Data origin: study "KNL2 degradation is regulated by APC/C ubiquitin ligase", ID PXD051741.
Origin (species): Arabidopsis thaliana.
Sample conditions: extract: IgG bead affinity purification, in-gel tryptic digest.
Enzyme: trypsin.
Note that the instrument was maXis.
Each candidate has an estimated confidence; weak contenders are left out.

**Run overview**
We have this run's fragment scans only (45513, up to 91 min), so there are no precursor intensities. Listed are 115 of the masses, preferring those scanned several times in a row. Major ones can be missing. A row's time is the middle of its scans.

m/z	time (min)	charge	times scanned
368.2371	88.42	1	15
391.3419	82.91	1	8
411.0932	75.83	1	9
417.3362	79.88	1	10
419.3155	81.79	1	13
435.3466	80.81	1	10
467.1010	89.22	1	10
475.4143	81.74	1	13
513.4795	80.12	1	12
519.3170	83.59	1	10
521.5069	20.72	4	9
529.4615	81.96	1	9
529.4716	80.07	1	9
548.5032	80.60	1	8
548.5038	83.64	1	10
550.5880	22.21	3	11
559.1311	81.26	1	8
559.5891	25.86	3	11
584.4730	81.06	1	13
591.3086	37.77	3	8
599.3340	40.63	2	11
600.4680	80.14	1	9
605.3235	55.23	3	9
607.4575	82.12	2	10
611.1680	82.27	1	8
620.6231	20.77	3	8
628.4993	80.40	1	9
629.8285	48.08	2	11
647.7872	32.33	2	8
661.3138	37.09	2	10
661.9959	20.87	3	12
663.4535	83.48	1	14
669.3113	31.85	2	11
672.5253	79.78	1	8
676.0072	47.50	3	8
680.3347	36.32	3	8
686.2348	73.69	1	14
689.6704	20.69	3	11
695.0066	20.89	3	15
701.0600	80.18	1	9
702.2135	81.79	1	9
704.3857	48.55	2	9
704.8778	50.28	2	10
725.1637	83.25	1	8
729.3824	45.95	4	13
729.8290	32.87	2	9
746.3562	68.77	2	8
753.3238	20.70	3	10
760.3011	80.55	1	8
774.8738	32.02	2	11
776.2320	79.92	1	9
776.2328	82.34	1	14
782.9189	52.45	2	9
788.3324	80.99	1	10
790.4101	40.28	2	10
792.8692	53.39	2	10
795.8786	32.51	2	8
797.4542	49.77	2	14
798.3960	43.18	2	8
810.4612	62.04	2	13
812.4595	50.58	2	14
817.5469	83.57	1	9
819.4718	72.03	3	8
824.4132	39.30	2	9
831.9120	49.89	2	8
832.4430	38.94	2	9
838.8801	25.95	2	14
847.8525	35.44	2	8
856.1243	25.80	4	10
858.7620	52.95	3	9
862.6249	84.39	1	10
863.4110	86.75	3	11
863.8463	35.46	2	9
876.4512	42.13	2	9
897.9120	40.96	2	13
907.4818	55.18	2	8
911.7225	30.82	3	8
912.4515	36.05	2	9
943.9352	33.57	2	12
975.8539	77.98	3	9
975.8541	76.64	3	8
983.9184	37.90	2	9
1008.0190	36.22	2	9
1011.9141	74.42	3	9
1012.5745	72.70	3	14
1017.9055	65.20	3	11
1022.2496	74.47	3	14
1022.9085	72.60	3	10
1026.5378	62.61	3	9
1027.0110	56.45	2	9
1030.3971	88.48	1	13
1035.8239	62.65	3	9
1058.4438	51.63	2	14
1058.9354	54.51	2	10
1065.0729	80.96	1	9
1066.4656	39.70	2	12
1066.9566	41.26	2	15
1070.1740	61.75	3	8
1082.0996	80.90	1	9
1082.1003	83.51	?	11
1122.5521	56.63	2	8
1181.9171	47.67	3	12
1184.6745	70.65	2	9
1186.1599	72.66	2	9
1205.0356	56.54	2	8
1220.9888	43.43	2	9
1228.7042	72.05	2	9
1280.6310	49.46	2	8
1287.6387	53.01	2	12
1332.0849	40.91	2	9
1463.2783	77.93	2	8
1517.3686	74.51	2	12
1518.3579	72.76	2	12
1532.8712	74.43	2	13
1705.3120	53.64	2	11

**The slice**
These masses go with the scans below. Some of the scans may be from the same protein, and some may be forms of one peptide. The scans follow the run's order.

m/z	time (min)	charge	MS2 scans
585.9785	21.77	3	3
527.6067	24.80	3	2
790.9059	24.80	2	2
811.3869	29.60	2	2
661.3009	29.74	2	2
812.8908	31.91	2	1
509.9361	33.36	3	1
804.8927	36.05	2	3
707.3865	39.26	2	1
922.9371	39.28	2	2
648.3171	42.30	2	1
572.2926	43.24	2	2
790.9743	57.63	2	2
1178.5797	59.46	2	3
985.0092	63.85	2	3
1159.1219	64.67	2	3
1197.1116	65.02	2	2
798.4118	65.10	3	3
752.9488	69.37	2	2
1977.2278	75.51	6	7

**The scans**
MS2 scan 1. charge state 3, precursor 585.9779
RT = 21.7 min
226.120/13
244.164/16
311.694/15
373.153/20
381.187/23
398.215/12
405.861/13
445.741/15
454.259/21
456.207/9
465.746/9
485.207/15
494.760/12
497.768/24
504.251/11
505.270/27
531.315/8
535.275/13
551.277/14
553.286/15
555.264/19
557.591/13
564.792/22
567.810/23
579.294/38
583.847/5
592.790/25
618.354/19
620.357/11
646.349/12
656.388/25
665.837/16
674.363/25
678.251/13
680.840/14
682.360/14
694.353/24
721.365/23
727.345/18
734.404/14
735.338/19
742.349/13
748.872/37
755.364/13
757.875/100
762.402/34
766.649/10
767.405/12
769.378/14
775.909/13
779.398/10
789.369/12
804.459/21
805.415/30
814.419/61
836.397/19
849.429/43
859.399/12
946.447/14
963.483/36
Leading candidate: KLEIATHNSGSLSSSPK, probability 0.99
Protein: MA3 DOMAIN-CONTAINING TRANSLATION REGULATORY FACTOR 1 (MRF1, Q94BR1)
Fragment assignments: 244.164 y2 | 445.741 b8-NH3^2+ | 454.259 b8^2+ | 497.768 b9^2+ | 505.270 y5 | 592.790 y12-NH3^2+ | 618.354 y6 | 656.388 b6 | 748.872 y15-H2O^2+ | 757.875 y15^2+ | 762.402 y8 | 805.415 b16^2+ | 814.419 y16^2+ | 849.429 y9 | 946.447 y10-NH3 | 963.483 y10

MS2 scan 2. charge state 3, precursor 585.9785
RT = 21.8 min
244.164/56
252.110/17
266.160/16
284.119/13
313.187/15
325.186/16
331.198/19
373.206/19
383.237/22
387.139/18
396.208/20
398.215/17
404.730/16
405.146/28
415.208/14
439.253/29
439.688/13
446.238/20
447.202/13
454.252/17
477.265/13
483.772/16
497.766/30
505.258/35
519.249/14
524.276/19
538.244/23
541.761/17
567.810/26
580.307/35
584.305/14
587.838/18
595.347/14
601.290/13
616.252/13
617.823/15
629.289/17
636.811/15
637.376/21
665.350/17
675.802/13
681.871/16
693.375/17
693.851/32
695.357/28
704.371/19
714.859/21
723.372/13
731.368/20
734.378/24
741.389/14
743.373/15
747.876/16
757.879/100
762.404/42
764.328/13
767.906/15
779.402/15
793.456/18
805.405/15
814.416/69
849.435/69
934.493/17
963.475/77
The same precursor as scan 1 and at about the same time. The peaks in common include that scan's b16^2+, y2, y5, y8, y9, y10, y15^2+ and y16^2+.
Leading candidate: KLEIATHNSGSLSSSPK, probability 0.99
Protein: MA3 DOMAIN-CONTAINING TRANSLATION REGULATORY FACTOR 1 (MRF1, Q94BR1)
Fragment assignments: 244.164 y2 | 252.110 internal HN | 313.187 y3-H2O | 331.198 y3 | 454.252 b8^2+ | 497.766 b9^2+ | 505.258 y5 | 541.761 y11-H2O^2+ | 580.307 precursor-NH3^3+ | 601.290 y12^2+ | 617.823 b12-NH3^2+ | 636.811 y13^2+ | 704.371 b14-H2O^2+ | 747.876 b15-H2O^2+ | 757.879 y15^2+ | 762.404 y8 | 793.456 b7 | 805.405 b16^2+ | 814.416 y16^2+ | 849.435 y9 | 963.475 y10

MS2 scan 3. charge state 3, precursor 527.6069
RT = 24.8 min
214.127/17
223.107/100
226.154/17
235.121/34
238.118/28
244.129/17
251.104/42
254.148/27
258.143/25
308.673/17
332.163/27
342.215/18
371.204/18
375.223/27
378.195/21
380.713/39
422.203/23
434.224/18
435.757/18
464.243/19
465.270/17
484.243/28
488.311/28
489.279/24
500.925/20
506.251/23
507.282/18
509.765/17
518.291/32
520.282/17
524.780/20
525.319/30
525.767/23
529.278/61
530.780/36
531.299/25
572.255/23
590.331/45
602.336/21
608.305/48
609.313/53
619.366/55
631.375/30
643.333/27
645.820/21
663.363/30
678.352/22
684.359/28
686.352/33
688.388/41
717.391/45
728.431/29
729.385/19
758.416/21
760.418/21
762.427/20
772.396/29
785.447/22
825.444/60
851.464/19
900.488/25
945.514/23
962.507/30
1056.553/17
Leading candidate: SYLSAPHHAELVEK, probability 0.99
Protein: MA3 DOMAIN-CONTAINING TRANSLATION REGULATORY FACTOR 1 (MRF1, Q94BR1)
Fragment assignments: 223.107 a2 | 251.104 b2 | 258.143 y2-H2O | 375.223 y3 | 488.311 y4 | 572.255 internal PHHAE | 609.313 y11^2+ | 688.388 y6 | 825.444 y7 | 962.507 y8
Probably co-isolated: KKPEPVDGPLLTER [z=3] - 518.291 y4 | 631.375 y5 | 728.431 y6 | 785.447 y7 | 851.464 b8

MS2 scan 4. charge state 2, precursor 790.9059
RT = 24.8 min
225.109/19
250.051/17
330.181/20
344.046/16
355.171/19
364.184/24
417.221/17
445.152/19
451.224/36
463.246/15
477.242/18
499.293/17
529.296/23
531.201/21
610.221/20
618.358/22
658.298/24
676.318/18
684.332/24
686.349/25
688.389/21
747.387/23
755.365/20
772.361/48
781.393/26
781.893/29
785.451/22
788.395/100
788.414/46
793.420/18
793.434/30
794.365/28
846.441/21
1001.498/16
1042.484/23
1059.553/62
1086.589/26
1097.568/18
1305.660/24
Leading candidate: SYLSAPHHAELVEK, probability 0.90
Protein: MA3 DOMAIN-CONTAINING TRANSLATION REGULATORY FACTOR 1 (MRF1, Q94BR1)
Fragment assignments: 364.184 b3 | 451.224 b4 | 688.389 y6 | 747.387 y13^2+ | 781.893 precursor-H2O^2+ | 1059.553 y9 | 1305.660 b12

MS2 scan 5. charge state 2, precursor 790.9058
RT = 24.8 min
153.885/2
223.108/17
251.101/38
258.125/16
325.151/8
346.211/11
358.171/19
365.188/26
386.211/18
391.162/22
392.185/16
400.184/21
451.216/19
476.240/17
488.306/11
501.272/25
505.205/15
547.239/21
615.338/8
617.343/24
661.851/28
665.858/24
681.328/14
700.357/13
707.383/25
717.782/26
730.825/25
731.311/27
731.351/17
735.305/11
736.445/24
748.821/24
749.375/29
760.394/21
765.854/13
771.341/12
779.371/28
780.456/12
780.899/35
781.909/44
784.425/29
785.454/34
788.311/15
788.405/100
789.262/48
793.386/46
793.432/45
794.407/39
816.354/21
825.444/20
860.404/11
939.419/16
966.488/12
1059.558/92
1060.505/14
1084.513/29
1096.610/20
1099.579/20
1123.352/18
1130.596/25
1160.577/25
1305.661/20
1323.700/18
Same precursor as scan 4 and at about the same time. Shared peaks include scan 4's b4, b12 and y9.
Leading candidate: SYLSAPHHAELVEK, probability 0.99
Protein: MA3 DOMAIN-CONTAINING TRANSLATION REGULATORY FACTOR 1 (MRF1, Q94BR1)
Fragment assignments: 223.108 a2 | 251.101 b2 | 451.216 b4 | 488.306 y4 | 617.343 y5 | 665.858 y12^2+ | 781.909 precursor-H2O^2+ | 825.444 y7 | 1059.558 y9 | 1130.596 y10 | 1305.661 b12

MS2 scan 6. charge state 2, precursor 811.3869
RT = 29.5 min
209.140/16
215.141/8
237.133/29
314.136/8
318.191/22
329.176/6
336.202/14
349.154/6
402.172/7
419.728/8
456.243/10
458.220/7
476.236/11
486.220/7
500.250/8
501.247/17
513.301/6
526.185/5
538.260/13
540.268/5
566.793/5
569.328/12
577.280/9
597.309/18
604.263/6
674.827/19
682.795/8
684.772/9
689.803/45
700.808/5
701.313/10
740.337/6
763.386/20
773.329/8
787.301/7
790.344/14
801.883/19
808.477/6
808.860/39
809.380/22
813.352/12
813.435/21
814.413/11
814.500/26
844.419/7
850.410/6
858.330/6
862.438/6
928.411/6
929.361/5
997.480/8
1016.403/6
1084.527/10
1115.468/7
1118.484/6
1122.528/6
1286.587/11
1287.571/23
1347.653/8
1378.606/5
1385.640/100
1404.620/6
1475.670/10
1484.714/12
Leading candidate: HVVSDSFSSVTEEAK, probability 0.99
Protein: Deubiquitinating enzyme MINDY-3/4 conserved domain-containing protein (C24_LOCUS3610, A0A5S9WM38)
Fragment assignments: 209.140 a2 | 237.133 b2 | 318.191 b3-H2O | 329.176 y3-H2O | 336.202 b3 | 458.220 y4-H2O | 476.236 y4 | 538.260 b5 | 577.280 y5 | 763.386 y7 | 850.410 y8 | 928.411 b9-H2O | 997.480 y9 | 1084.527 y10 | 1286.587 y12 | 1385.640 y13 | 1404.620 b13 | 1475.670 b14 | 1484.714 y14

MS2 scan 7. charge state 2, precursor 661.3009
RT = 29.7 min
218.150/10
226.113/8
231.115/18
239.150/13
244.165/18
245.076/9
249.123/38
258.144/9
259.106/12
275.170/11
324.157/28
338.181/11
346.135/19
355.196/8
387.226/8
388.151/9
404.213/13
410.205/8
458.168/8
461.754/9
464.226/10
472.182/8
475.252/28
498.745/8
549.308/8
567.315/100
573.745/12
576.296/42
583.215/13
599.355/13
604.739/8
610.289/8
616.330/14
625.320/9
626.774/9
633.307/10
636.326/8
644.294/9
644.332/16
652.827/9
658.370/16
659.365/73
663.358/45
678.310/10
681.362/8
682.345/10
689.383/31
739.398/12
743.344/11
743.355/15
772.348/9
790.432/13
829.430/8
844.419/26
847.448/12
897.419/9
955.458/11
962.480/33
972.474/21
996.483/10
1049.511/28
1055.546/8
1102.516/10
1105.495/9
Leading candidate: MSMQYNPPEPK, probability 0.99
Protein: Deubiquitinating enzyme MINDY-3/4 conserved domain-containing protein (C24_LOCUS3610, A0A5S9WM38)
Fragment assignments: 244.165 y2 | 324.157 internal PPE | 355.196 y3-H2O | 549.308 y5-H2O | 567.315 y5 | 681.362 y6 | 844.419 y7 | 955.458 y8-NH3 | 972.474 y8

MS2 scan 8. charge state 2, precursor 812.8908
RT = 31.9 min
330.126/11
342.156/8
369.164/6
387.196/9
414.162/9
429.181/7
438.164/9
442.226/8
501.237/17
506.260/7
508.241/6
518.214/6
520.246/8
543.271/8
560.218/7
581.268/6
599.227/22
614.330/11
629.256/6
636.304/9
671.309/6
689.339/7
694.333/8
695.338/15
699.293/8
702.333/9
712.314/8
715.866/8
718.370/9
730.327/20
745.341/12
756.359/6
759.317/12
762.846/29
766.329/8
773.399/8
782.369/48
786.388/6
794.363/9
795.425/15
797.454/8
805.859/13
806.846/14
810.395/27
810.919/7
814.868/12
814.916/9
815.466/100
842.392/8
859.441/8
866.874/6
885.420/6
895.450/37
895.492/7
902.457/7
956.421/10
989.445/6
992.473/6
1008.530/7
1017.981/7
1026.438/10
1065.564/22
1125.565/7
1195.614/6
Leading candidate: ETAEEGLISSSQM(ox)VK, probability 0.90
Protein: MA3 DOMAIN-CONTAINING TRANSLATION REGULATORY FACTOR 1 (MRF1, Q94BR1)
Fragment assignments: 330.126 internal AEE | 560.218 b5 | 599.227 b6-H2O | 689.339 y13-NH3^2+ | 695.338 y6 | 702.333 a7 | 712.314 b7-H2O | 718.370 y7-CH4SO | 730.327 b7 | 782.369 y7 | 895.450 y8 | 1008.530 y9 | 1065.564 y10

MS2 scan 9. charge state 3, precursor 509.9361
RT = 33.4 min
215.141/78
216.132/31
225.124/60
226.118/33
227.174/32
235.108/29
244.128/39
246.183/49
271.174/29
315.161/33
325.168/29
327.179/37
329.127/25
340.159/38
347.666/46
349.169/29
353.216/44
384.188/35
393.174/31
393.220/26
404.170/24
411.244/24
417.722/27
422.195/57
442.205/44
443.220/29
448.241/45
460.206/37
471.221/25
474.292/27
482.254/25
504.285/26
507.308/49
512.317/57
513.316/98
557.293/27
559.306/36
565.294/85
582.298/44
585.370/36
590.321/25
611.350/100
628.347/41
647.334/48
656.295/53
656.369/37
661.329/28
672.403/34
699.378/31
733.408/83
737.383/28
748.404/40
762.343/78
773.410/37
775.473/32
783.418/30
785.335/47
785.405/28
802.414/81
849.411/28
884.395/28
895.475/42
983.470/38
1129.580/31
Leading candidate: ELGVSFFHHEVVK, probability 0.99
Protein: MA3 DOMAIN-CONTAINING TRANSLATION REGULATORY FACTOR 1 (MRF1, Q94BR1) (or a close relative)
Fragment assignments: 215.141 a2 | 225.124 b2-H2O | 226.118 internal GVS-H2O | 244.128 internal GVS | 246.183 y2 | 404.170 internal HHE | 422.195 internal FHH | 448.241 y7^2+ | 474.292 y4 | 565.294 y9^2+ | 611.350 y5 | 748.404 y6 | 895.475 y7 | 1129.580 y9

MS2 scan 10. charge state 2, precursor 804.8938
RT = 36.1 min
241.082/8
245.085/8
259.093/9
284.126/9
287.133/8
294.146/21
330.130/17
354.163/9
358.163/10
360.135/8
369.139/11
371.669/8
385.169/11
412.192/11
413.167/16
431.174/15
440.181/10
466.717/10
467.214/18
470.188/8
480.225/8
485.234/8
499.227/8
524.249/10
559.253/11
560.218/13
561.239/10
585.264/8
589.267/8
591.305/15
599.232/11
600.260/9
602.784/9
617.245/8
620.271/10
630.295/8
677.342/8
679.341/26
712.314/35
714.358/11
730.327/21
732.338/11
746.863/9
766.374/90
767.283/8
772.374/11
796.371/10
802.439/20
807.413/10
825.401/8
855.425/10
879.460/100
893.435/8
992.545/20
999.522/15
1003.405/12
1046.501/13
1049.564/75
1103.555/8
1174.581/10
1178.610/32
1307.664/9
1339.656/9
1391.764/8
Compared with scan 8, the neutral mass is about 15.99 Da lighter. Shared peaks include scan 8's b5 and b7. Moved by the same mass: that scan's y6 to 679.341, y7 to 766.374, y8 to 879.460, y9 to 992.545, y10 to 1049.564.
Leading candidate: ETAEEGLISSSQMVK, probability 0.99
Protein: MA3 DOMAIN-CONTAINING TRANSLATION REGULATORY FACTOR 1 (MRF1, Q94BR1)
Fragment assignments: 241.082 internal EE-H2O | 259.093 internal EE | 284.126 b3-H2O | 330.130 internal AEE | 413.167 b4-H2O | 431.174 b4 | 560.218 b5 | 599.232 b6-H2O | 617.245 b6 | 679.341 y6 | 712.314 b7-H2O | 730.327 b7 | 766.374 y7 | 796.371 precursor-NH3^2+ | 825.401 b8-H2O | 879.460 y8 | 992.545 y9 | 1049.564 y10 | 1178.610 y11 | 1307.664 y12

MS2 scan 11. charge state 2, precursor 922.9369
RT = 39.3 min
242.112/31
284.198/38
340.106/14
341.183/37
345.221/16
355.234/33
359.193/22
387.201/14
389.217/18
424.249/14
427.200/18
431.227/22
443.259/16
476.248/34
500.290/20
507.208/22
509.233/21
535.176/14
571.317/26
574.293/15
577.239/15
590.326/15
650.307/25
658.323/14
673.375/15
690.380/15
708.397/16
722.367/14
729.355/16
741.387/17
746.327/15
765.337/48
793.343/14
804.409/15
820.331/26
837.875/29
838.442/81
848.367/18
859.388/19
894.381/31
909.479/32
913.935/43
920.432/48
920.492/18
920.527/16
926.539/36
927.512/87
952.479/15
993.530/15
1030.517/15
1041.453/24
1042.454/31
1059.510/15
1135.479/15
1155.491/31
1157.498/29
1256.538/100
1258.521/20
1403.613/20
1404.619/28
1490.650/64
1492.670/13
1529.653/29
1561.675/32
Leading candidate: AVIASFTNFEDSSSNQK, probability 0.99
Protein: Deubiquitinating enzyme MINDY-3/4 conserved domain-containing protein (C24_LOCUS3610, A0A5S9WM38)
Fragment assignments: 284.198 b3 | 355.234 b4 | 389.217 y3 | 424.249 b5-H2O | 476.248 y4 | 571.317 b6-H2O | 650.307 y6 | 690.380 b7 | 765.337 y7 | 837.875 y15^2+ | 894.381 y8 | 913.935 precursor-H2O^2+ | 1041.453 y9 | 1042.454 y9 13C | 1155.491 y10 | 1256.538 y11 | 1403.613 y12 | 1404.619 y12 13C | 1490.650 y13 | 1561.675 y14

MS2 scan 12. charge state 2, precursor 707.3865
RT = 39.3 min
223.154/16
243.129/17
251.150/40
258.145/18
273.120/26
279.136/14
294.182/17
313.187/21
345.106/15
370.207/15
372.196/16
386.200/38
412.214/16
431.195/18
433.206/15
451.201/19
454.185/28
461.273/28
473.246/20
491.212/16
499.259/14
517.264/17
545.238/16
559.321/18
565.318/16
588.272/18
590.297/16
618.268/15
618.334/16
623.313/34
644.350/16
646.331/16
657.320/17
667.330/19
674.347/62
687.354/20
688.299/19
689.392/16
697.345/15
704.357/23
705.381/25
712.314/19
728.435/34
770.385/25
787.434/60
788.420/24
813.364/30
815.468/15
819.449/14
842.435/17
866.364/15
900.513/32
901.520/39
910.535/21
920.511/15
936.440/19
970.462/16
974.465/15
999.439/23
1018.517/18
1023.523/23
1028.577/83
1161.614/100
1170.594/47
Leading candidate: SANLQILLQEER, probability 0.99
Protein: Golgin candidate 4 (GC4, Q8VYU6)
Fragment assignments: 273.120 b3 | 386.200 b4 | 433.206 y3 | 657.320 y5-NH3 | 674.347 y5 | 787.434 y6 | 900.513 y7 | 1028.577 y8

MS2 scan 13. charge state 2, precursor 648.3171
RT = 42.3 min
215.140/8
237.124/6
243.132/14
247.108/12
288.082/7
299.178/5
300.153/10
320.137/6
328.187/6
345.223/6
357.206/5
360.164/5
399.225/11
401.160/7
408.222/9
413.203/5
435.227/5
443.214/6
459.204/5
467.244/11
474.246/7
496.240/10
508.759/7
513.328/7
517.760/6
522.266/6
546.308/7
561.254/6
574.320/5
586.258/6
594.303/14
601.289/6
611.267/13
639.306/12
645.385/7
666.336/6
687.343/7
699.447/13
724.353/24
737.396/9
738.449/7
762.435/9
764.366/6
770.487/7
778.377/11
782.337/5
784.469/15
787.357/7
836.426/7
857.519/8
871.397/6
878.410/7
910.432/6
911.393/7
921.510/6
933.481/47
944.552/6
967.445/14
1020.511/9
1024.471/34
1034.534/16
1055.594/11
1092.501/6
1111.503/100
Leading candidate: AISGGWLDDSFK, probability 0.99
Protein: MA3 DOMAIN-CONTAINING TRANSLATION REGULATORY FACTOR 1 (MRF1, Q94BR1)
Fragment assignments: 496.240 y4 | 611.267 y5 | 639.306 precursor-H2O^2+ | 724.353 y6 | 910.432 y7 | 967.445 y8 | 1024.471 y9 | 1111.503 y10

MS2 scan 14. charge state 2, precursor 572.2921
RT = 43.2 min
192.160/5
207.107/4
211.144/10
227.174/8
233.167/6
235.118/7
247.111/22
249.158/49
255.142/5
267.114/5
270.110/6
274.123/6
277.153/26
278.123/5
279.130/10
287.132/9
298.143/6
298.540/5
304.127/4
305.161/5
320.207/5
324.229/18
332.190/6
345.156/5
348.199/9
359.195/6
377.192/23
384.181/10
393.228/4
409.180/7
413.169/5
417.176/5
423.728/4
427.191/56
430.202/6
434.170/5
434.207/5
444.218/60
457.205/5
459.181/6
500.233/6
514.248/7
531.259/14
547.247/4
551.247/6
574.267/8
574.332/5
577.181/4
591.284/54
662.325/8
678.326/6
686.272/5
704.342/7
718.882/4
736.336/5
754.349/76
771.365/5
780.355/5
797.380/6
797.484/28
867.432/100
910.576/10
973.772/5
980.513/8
Leading candidate: YLLYFPGDR, probability 0.80
Protein: Deubiquitinating enzyme MINDY-3/4 conserved domain-containing protein (C24_LOCUS3610, A0A5S9WM38), if the peptide is right
Fragment assignments: 227.174 internal LL | 249.158 a2 | 277.153 b2 | 417.176 internal FPGD | 427.191 y4-NH3 | 444.218 y4 | 591.284 y5 | 736.336 y6-H2O | 754.349 y6 | 867.432 y7 | 980.513 y8

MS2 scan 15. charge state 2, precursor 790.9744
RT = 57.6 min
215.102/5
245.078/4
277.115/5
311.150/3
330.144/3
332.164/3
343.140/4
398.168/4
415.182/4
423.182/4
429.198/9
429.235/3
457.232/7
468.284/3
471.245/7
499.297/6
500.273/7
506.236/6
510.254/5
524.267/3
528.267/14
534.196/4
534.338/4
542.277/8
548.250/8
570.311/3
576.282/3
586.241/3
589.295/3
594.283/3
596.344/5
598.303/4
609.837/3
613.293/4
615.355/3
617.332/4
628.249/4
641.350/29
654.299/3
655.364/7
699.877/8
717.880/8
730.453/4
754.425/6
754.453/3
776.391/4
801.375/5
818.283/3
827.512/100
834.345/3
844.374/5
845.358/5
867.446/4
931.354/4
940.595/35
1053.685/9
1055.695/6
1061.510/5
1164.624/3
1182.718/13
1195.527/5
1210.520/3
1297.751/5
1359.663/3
Leading candidate: AIVDEILPPVFLVR, probability 0.99
Protein: MA3 DOMAIN-CONTAINING TRANSLATION REGULATORY FACTOR 1 (MRF1, Q94BR1)
Fragment assignments: 215.102 internal VD | 245.078 internal DE | 457.232 internal IVDE | 471.245 internal DEIL | 500.273 a5 | 510.254 b5-H2O | 528.267 b5 | 534.338 y4 | 641.350 b6 | 730.453 y6 | 754.425 b7 | 827.512 y7 | 940.595 y8 | 1053.685 y9 | 1182.718 y10 | 1297.751 y11

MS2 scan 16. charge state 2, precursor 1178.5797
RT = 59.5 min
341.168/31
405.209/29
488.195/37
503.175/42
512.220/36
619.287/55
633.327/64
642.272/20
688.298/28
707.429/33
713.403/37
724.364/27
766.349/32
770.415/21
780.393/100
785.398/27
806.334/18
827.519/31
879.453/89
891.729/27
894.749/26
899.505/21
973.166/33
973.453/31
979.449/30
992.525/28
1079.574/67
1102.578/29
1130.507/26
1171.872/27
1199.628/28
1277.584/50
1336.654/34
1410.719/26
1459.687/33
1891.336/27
Leading candidate: ELSVEESDQLFSIVFGNEVSK, probability 0.90
Protein: Deubiquitinating enzyme MINDY-3/4 conserved domain-containing protein (C24_LOCUS3610, A0A5S9WM38)
Fragment assignments: 633.327 y6 | 780.393 y7 | 879.453 y8 | 992.525 y9 | 1079.574 y10 | 1130.507 b10 | 1277.584 b11 | 1459.687 b13-H2O

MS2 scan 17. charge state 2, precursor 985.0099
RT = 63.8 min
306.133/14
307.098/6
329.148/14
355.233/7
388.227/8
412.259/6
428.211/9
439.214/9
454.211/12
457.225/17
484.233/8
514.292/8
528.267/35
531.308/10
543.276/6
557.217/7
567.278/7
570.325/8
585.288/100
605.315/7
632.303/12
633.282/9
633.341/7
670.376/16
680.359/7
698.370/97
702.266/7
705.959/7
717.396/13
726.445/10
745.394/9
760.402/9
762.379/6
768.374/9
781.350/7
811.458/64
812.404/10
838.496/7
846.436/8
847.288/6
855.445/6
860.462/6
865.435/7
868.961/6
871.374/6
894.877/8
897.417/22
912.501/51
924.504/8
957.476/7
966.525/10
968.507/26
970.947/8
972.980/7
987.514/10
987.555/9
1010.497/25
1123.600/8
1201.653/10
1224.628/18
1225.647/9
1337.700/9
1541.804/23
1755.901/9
Leading candidate: NVDVGFLTLLESLNFC(cam)K, probability 0.99
Protein: Deubiquitinating enzyme MINDY-3/4 conserved domain-containing protein (C24_LOCUS3610, A0A5S9WM38)
Fragment assignments: 329.148 b3 | 428.211 b4 | 454.211 y3 | 632.303 b6 | 717.396 a7 | 745.394 b7 | 768.374 y6 | 846.436 b8 | 897.417 y7 | 1010.497 y8 | 1123.600 y9 | 1201.653 b11 | 1224.628 y10 | 1337.700 y11 | 1541.804 y13 | 1755.901 y15

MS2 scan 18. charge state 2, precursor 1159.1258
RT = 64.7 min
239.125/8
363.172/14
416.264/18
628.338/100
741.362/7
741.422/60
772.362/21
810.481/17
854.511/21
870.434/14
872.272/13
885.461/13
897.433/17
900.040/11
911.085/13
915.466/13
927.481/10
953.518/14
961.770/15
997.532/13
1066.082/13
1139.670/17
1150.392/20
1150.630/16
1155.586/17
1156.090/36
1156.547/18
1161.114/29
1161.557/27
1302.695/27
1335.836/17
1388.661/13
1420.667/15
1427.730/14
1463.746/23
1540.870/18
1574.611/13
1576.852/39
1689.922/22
Leading candidate: EMASVLLSALYADVILPDQIR, probability 0.90
Protein: MA3 DOMAIN-CONTAINING TRANSLATION REGULATORY FACTOR 1 (MRF1, Q94BR1)
Fragment assignments: 416.264 y3 | 628.338 y5 | 741.422 y6 | 854.511 y7 | 997.532 b10-H2O | 1150.630 precursor-NH3^2+ | 1302.695 y11 | 1463.746 b14 | 1576.852 b15 | 1689.922 b16

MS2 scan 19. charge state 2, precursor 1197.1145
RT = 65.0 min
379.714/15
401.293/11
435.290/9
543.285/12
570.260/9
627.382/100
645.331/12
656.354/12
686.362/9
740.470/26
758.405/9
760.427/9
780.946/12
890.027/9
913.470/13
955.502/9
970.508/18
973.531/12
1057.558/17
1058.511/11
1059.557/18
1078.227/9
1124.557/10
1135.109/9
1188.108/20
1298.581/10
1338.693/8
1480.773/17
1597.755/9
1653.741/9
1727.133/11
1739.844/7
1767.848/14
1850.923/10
Leading candidate: DTVNIIQEYFLSDDIPELIR, probability 0.90
Protein: MA3 DOMAIN-CONTAINING TRANSLATION REGULATORY FACTOR 1 (MRF1, Q94BR1)
Fragment assignments: 401.293 y3 | 543.285 b5 | 627.382 y5 | 656.354 b6 | 740.470 y6 | 913.470 b8 | 970.508 y8 | 973.531 y16-H2O^2+ | 1057.558 y9 | 1058.511 b9-H2O | 1188.108 precursor-H2O^2+ | 1480.773 y12 | 1653.741 b14 | 1850.923 y15

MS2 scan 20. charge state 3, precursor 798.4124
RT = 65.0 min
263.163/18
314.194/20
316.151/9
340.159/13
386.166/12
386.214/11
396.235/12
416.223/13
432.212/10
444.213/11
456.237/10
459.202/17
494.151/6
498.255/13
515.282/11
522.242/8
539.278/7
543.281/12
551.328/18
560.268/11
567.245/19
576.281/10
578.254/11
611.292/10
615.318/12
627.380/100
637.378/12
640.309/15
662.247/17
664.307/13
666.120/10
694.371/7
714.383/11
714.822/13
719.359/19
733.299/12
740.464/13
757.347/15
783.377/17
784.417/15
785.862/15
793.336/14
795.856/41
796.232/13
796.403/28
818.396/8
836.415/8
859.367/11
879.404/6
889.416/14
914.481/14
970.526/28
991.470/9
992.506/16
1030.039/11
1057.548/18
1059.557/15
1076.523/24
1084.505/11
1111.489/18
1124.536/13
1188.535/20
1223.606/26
Same neutral mass as scan 19, in a different charge state and at about the same time. The peaks in common include that scan's b5, y5, y6, y8 and y9.
Leading candidate: DTVNIIQEYFLSDDIPELIR, probability 0.90
Protein: MA3 DOMAIN-CONTAINING TRANSLATION REGULATORY FACTOR 1 (MRF1, Q94BR1)
Fragment assignments: 314.194 y5^2+ | 316.151 b3 | 515.282 a5 | 543.281 b5 | 627.380 y5 | 740.464 y6 | 784.417 b7 | 796.403 y13-H2O^2+ | 970.526 y8 | 1057.548 y9 | 1076.523 b9

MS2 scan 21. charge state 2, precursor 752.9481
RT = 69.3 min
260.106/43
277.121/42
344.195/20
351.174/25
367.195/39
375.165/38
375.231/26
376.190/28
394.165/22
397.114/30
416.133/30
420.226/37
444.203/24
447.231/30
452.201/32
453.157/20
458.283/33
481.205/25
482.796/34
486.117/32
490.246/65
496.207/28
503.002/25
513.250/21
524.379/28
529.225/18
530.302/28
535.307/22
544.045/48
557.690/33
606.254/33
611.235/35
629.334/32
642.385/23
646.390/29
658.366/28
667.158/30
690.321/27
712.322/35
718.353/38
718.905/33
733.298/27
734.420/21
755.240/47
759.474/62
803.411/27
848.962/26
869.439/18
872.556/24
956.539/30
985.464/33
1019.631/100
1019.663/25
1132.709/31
Leading candidate: MGALLFLISALLSR, probability 0.99
Protein: Deubiquitinating enzyme MINDY-3/4 conserved domain-containing protein (C24_LOCUS3610, A0A5S9WM38)
Fragment assignments: 260.106 b3 | 375.231 y3 | 646.390 y6 | 759.474 y7 | 872.556 y8 | 1019.631 y9 | 1132.709 y10

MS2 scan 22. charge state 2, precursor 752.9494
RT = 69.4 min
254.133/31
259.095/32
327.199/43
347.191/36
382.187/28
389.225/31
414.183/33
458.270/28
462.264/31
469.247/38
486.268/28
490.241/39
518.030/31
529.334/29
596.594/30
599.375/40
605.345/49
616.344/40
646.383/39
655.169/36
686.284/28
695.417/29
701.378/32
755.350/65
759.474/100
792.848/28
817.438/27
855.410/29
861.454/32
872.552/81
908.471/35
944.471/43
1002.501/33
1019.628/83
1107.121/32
Same precursor as scan 21 and at about the same time. Shared peaks include scan 21's y6, y7, y8 and y9.
Leading candidate: MGALLFLISALLSR, probability 0.90
Protein: Deubiquitinating enzyme MINDY-3/4 conserved domain-containing protein (C24_LOCUS3610, A0A5S9WM38)
Fragment assignments: 486.268 b5 | 646.383 y6 | 759.474 y7 | 872.552 y8 | 1019.628 y9

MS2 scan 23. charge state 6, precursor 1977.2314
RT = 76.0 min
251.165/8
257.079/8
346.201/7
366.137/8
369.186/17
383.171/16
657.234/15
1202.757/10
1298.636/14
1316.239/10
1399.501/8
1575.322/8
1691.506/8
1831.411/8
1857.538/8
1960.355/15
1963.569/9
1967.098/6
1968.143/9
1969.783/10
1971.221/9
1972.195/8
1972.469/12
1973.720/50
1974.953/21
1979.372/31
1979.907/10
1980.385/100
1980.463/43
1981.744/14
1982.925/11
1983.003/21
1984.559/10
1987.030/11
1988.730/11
Leading candidate: no peptide assigned

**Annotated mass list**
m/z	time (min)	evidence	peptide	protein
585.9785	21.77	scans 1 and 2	KLEIATHNSGSLSSSPK	MRF1
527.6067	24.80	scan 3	SYLSAPHHAELVEK	MRF1
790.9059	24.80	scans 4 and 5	SYLSAPHHAELVEK	MRF1
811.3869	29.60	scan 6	HVVSDSFSSVTEEAK	Deubiquitinating enzyme MINDY-3/4 conserved domain-containing protein (A0A5S9WM38)
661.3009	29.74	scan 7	MSMQYNPPEPK	Deubiquitinating enzyme MINDY-3/4 conserved domain-containing protein (A0A5S9WM38)
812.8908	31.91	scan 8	ETAEEGLISSSQM(ox)VK	MRF1
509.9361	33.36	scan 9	ELGVSFFHHEVVK	MRF1 (or a close relative)
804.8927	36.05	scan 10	ETAEEGLISSSQMVK	MRF1
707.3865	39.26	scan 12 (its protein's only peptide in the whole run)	SANLQILLQEER	GC4 (rests on one peptide)
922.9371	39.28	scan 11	AVIASFTNFEDSSSNQK	Deubiquitinating enzyme MINDY-3/4 conserved domain-containing protein (A0A5S9WM38)
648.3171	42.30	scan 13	AISGGWLDDSFK	MRF1
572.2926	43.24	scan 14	YLLYFPGDR (uncertain)	Deubiquitinating enzyme MINDY-3/4 conserved domain-containing protein (A0A5S9WM38), if the peptide is right
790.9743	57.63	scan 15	AIVDEILPPVFLVR	MRF1
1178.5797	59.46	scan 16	ELSVEESDQLFSIVFGNEVSK	Deubiquitinating enzyme MINDY-3/4 conserved domain-containing protein (A0A5S9WM38)
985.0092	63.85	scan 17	NVDVGFLTLLESLNFC(cam)K	Deubiquitinating enzyme MINDY-3/4 conserved domain-containing protein (A0A5S9WM38)
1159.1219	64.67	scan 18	EMASVLLSALYADVILPDQIR	MRF1
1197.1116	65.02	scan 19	DTVNIIQEYFLSDDIPELIR	MRF1
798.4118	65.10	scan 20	DTVNIIQEYFLSDDIPELIR	MRF1
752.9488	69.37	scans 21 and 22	MGALLFLISALLSR	Deubiquitinating enzyme MINDY-3/4 conserved domain-containing protein (A0A5S9WM38)
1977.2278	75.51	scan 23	no label	-

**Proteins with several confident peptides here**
- Scans 1, 2, 3, 4, 5, 8, 9, 10, 13, 15, 18, 19 and 20: 8 peptides of MA3 DOMAIN-CONTAINING TRANSLATION REGULATORY FACTOR 1 (MRF1, Q94BR1). These scans cover residues 15-31, 176-196, 227-240, 261-274, 313-325, 347-361, 391-402 and 424-443 of its 702 residues. 1 of the peptides could also come from a close relative.
- Scans 6, 7, 11, 16, 17, 21 and 22: 6 peptides of Deubiquitinating enzyme MINDY-3/4 conserved domain-containing protein (C24_LOCUS3610, A0A5S9WM38). These scans cover residues 16-26, 104-124, 192-206, 227-243, 289-302 and 362-378 of its 599 residues. Scan 14 may belong here too.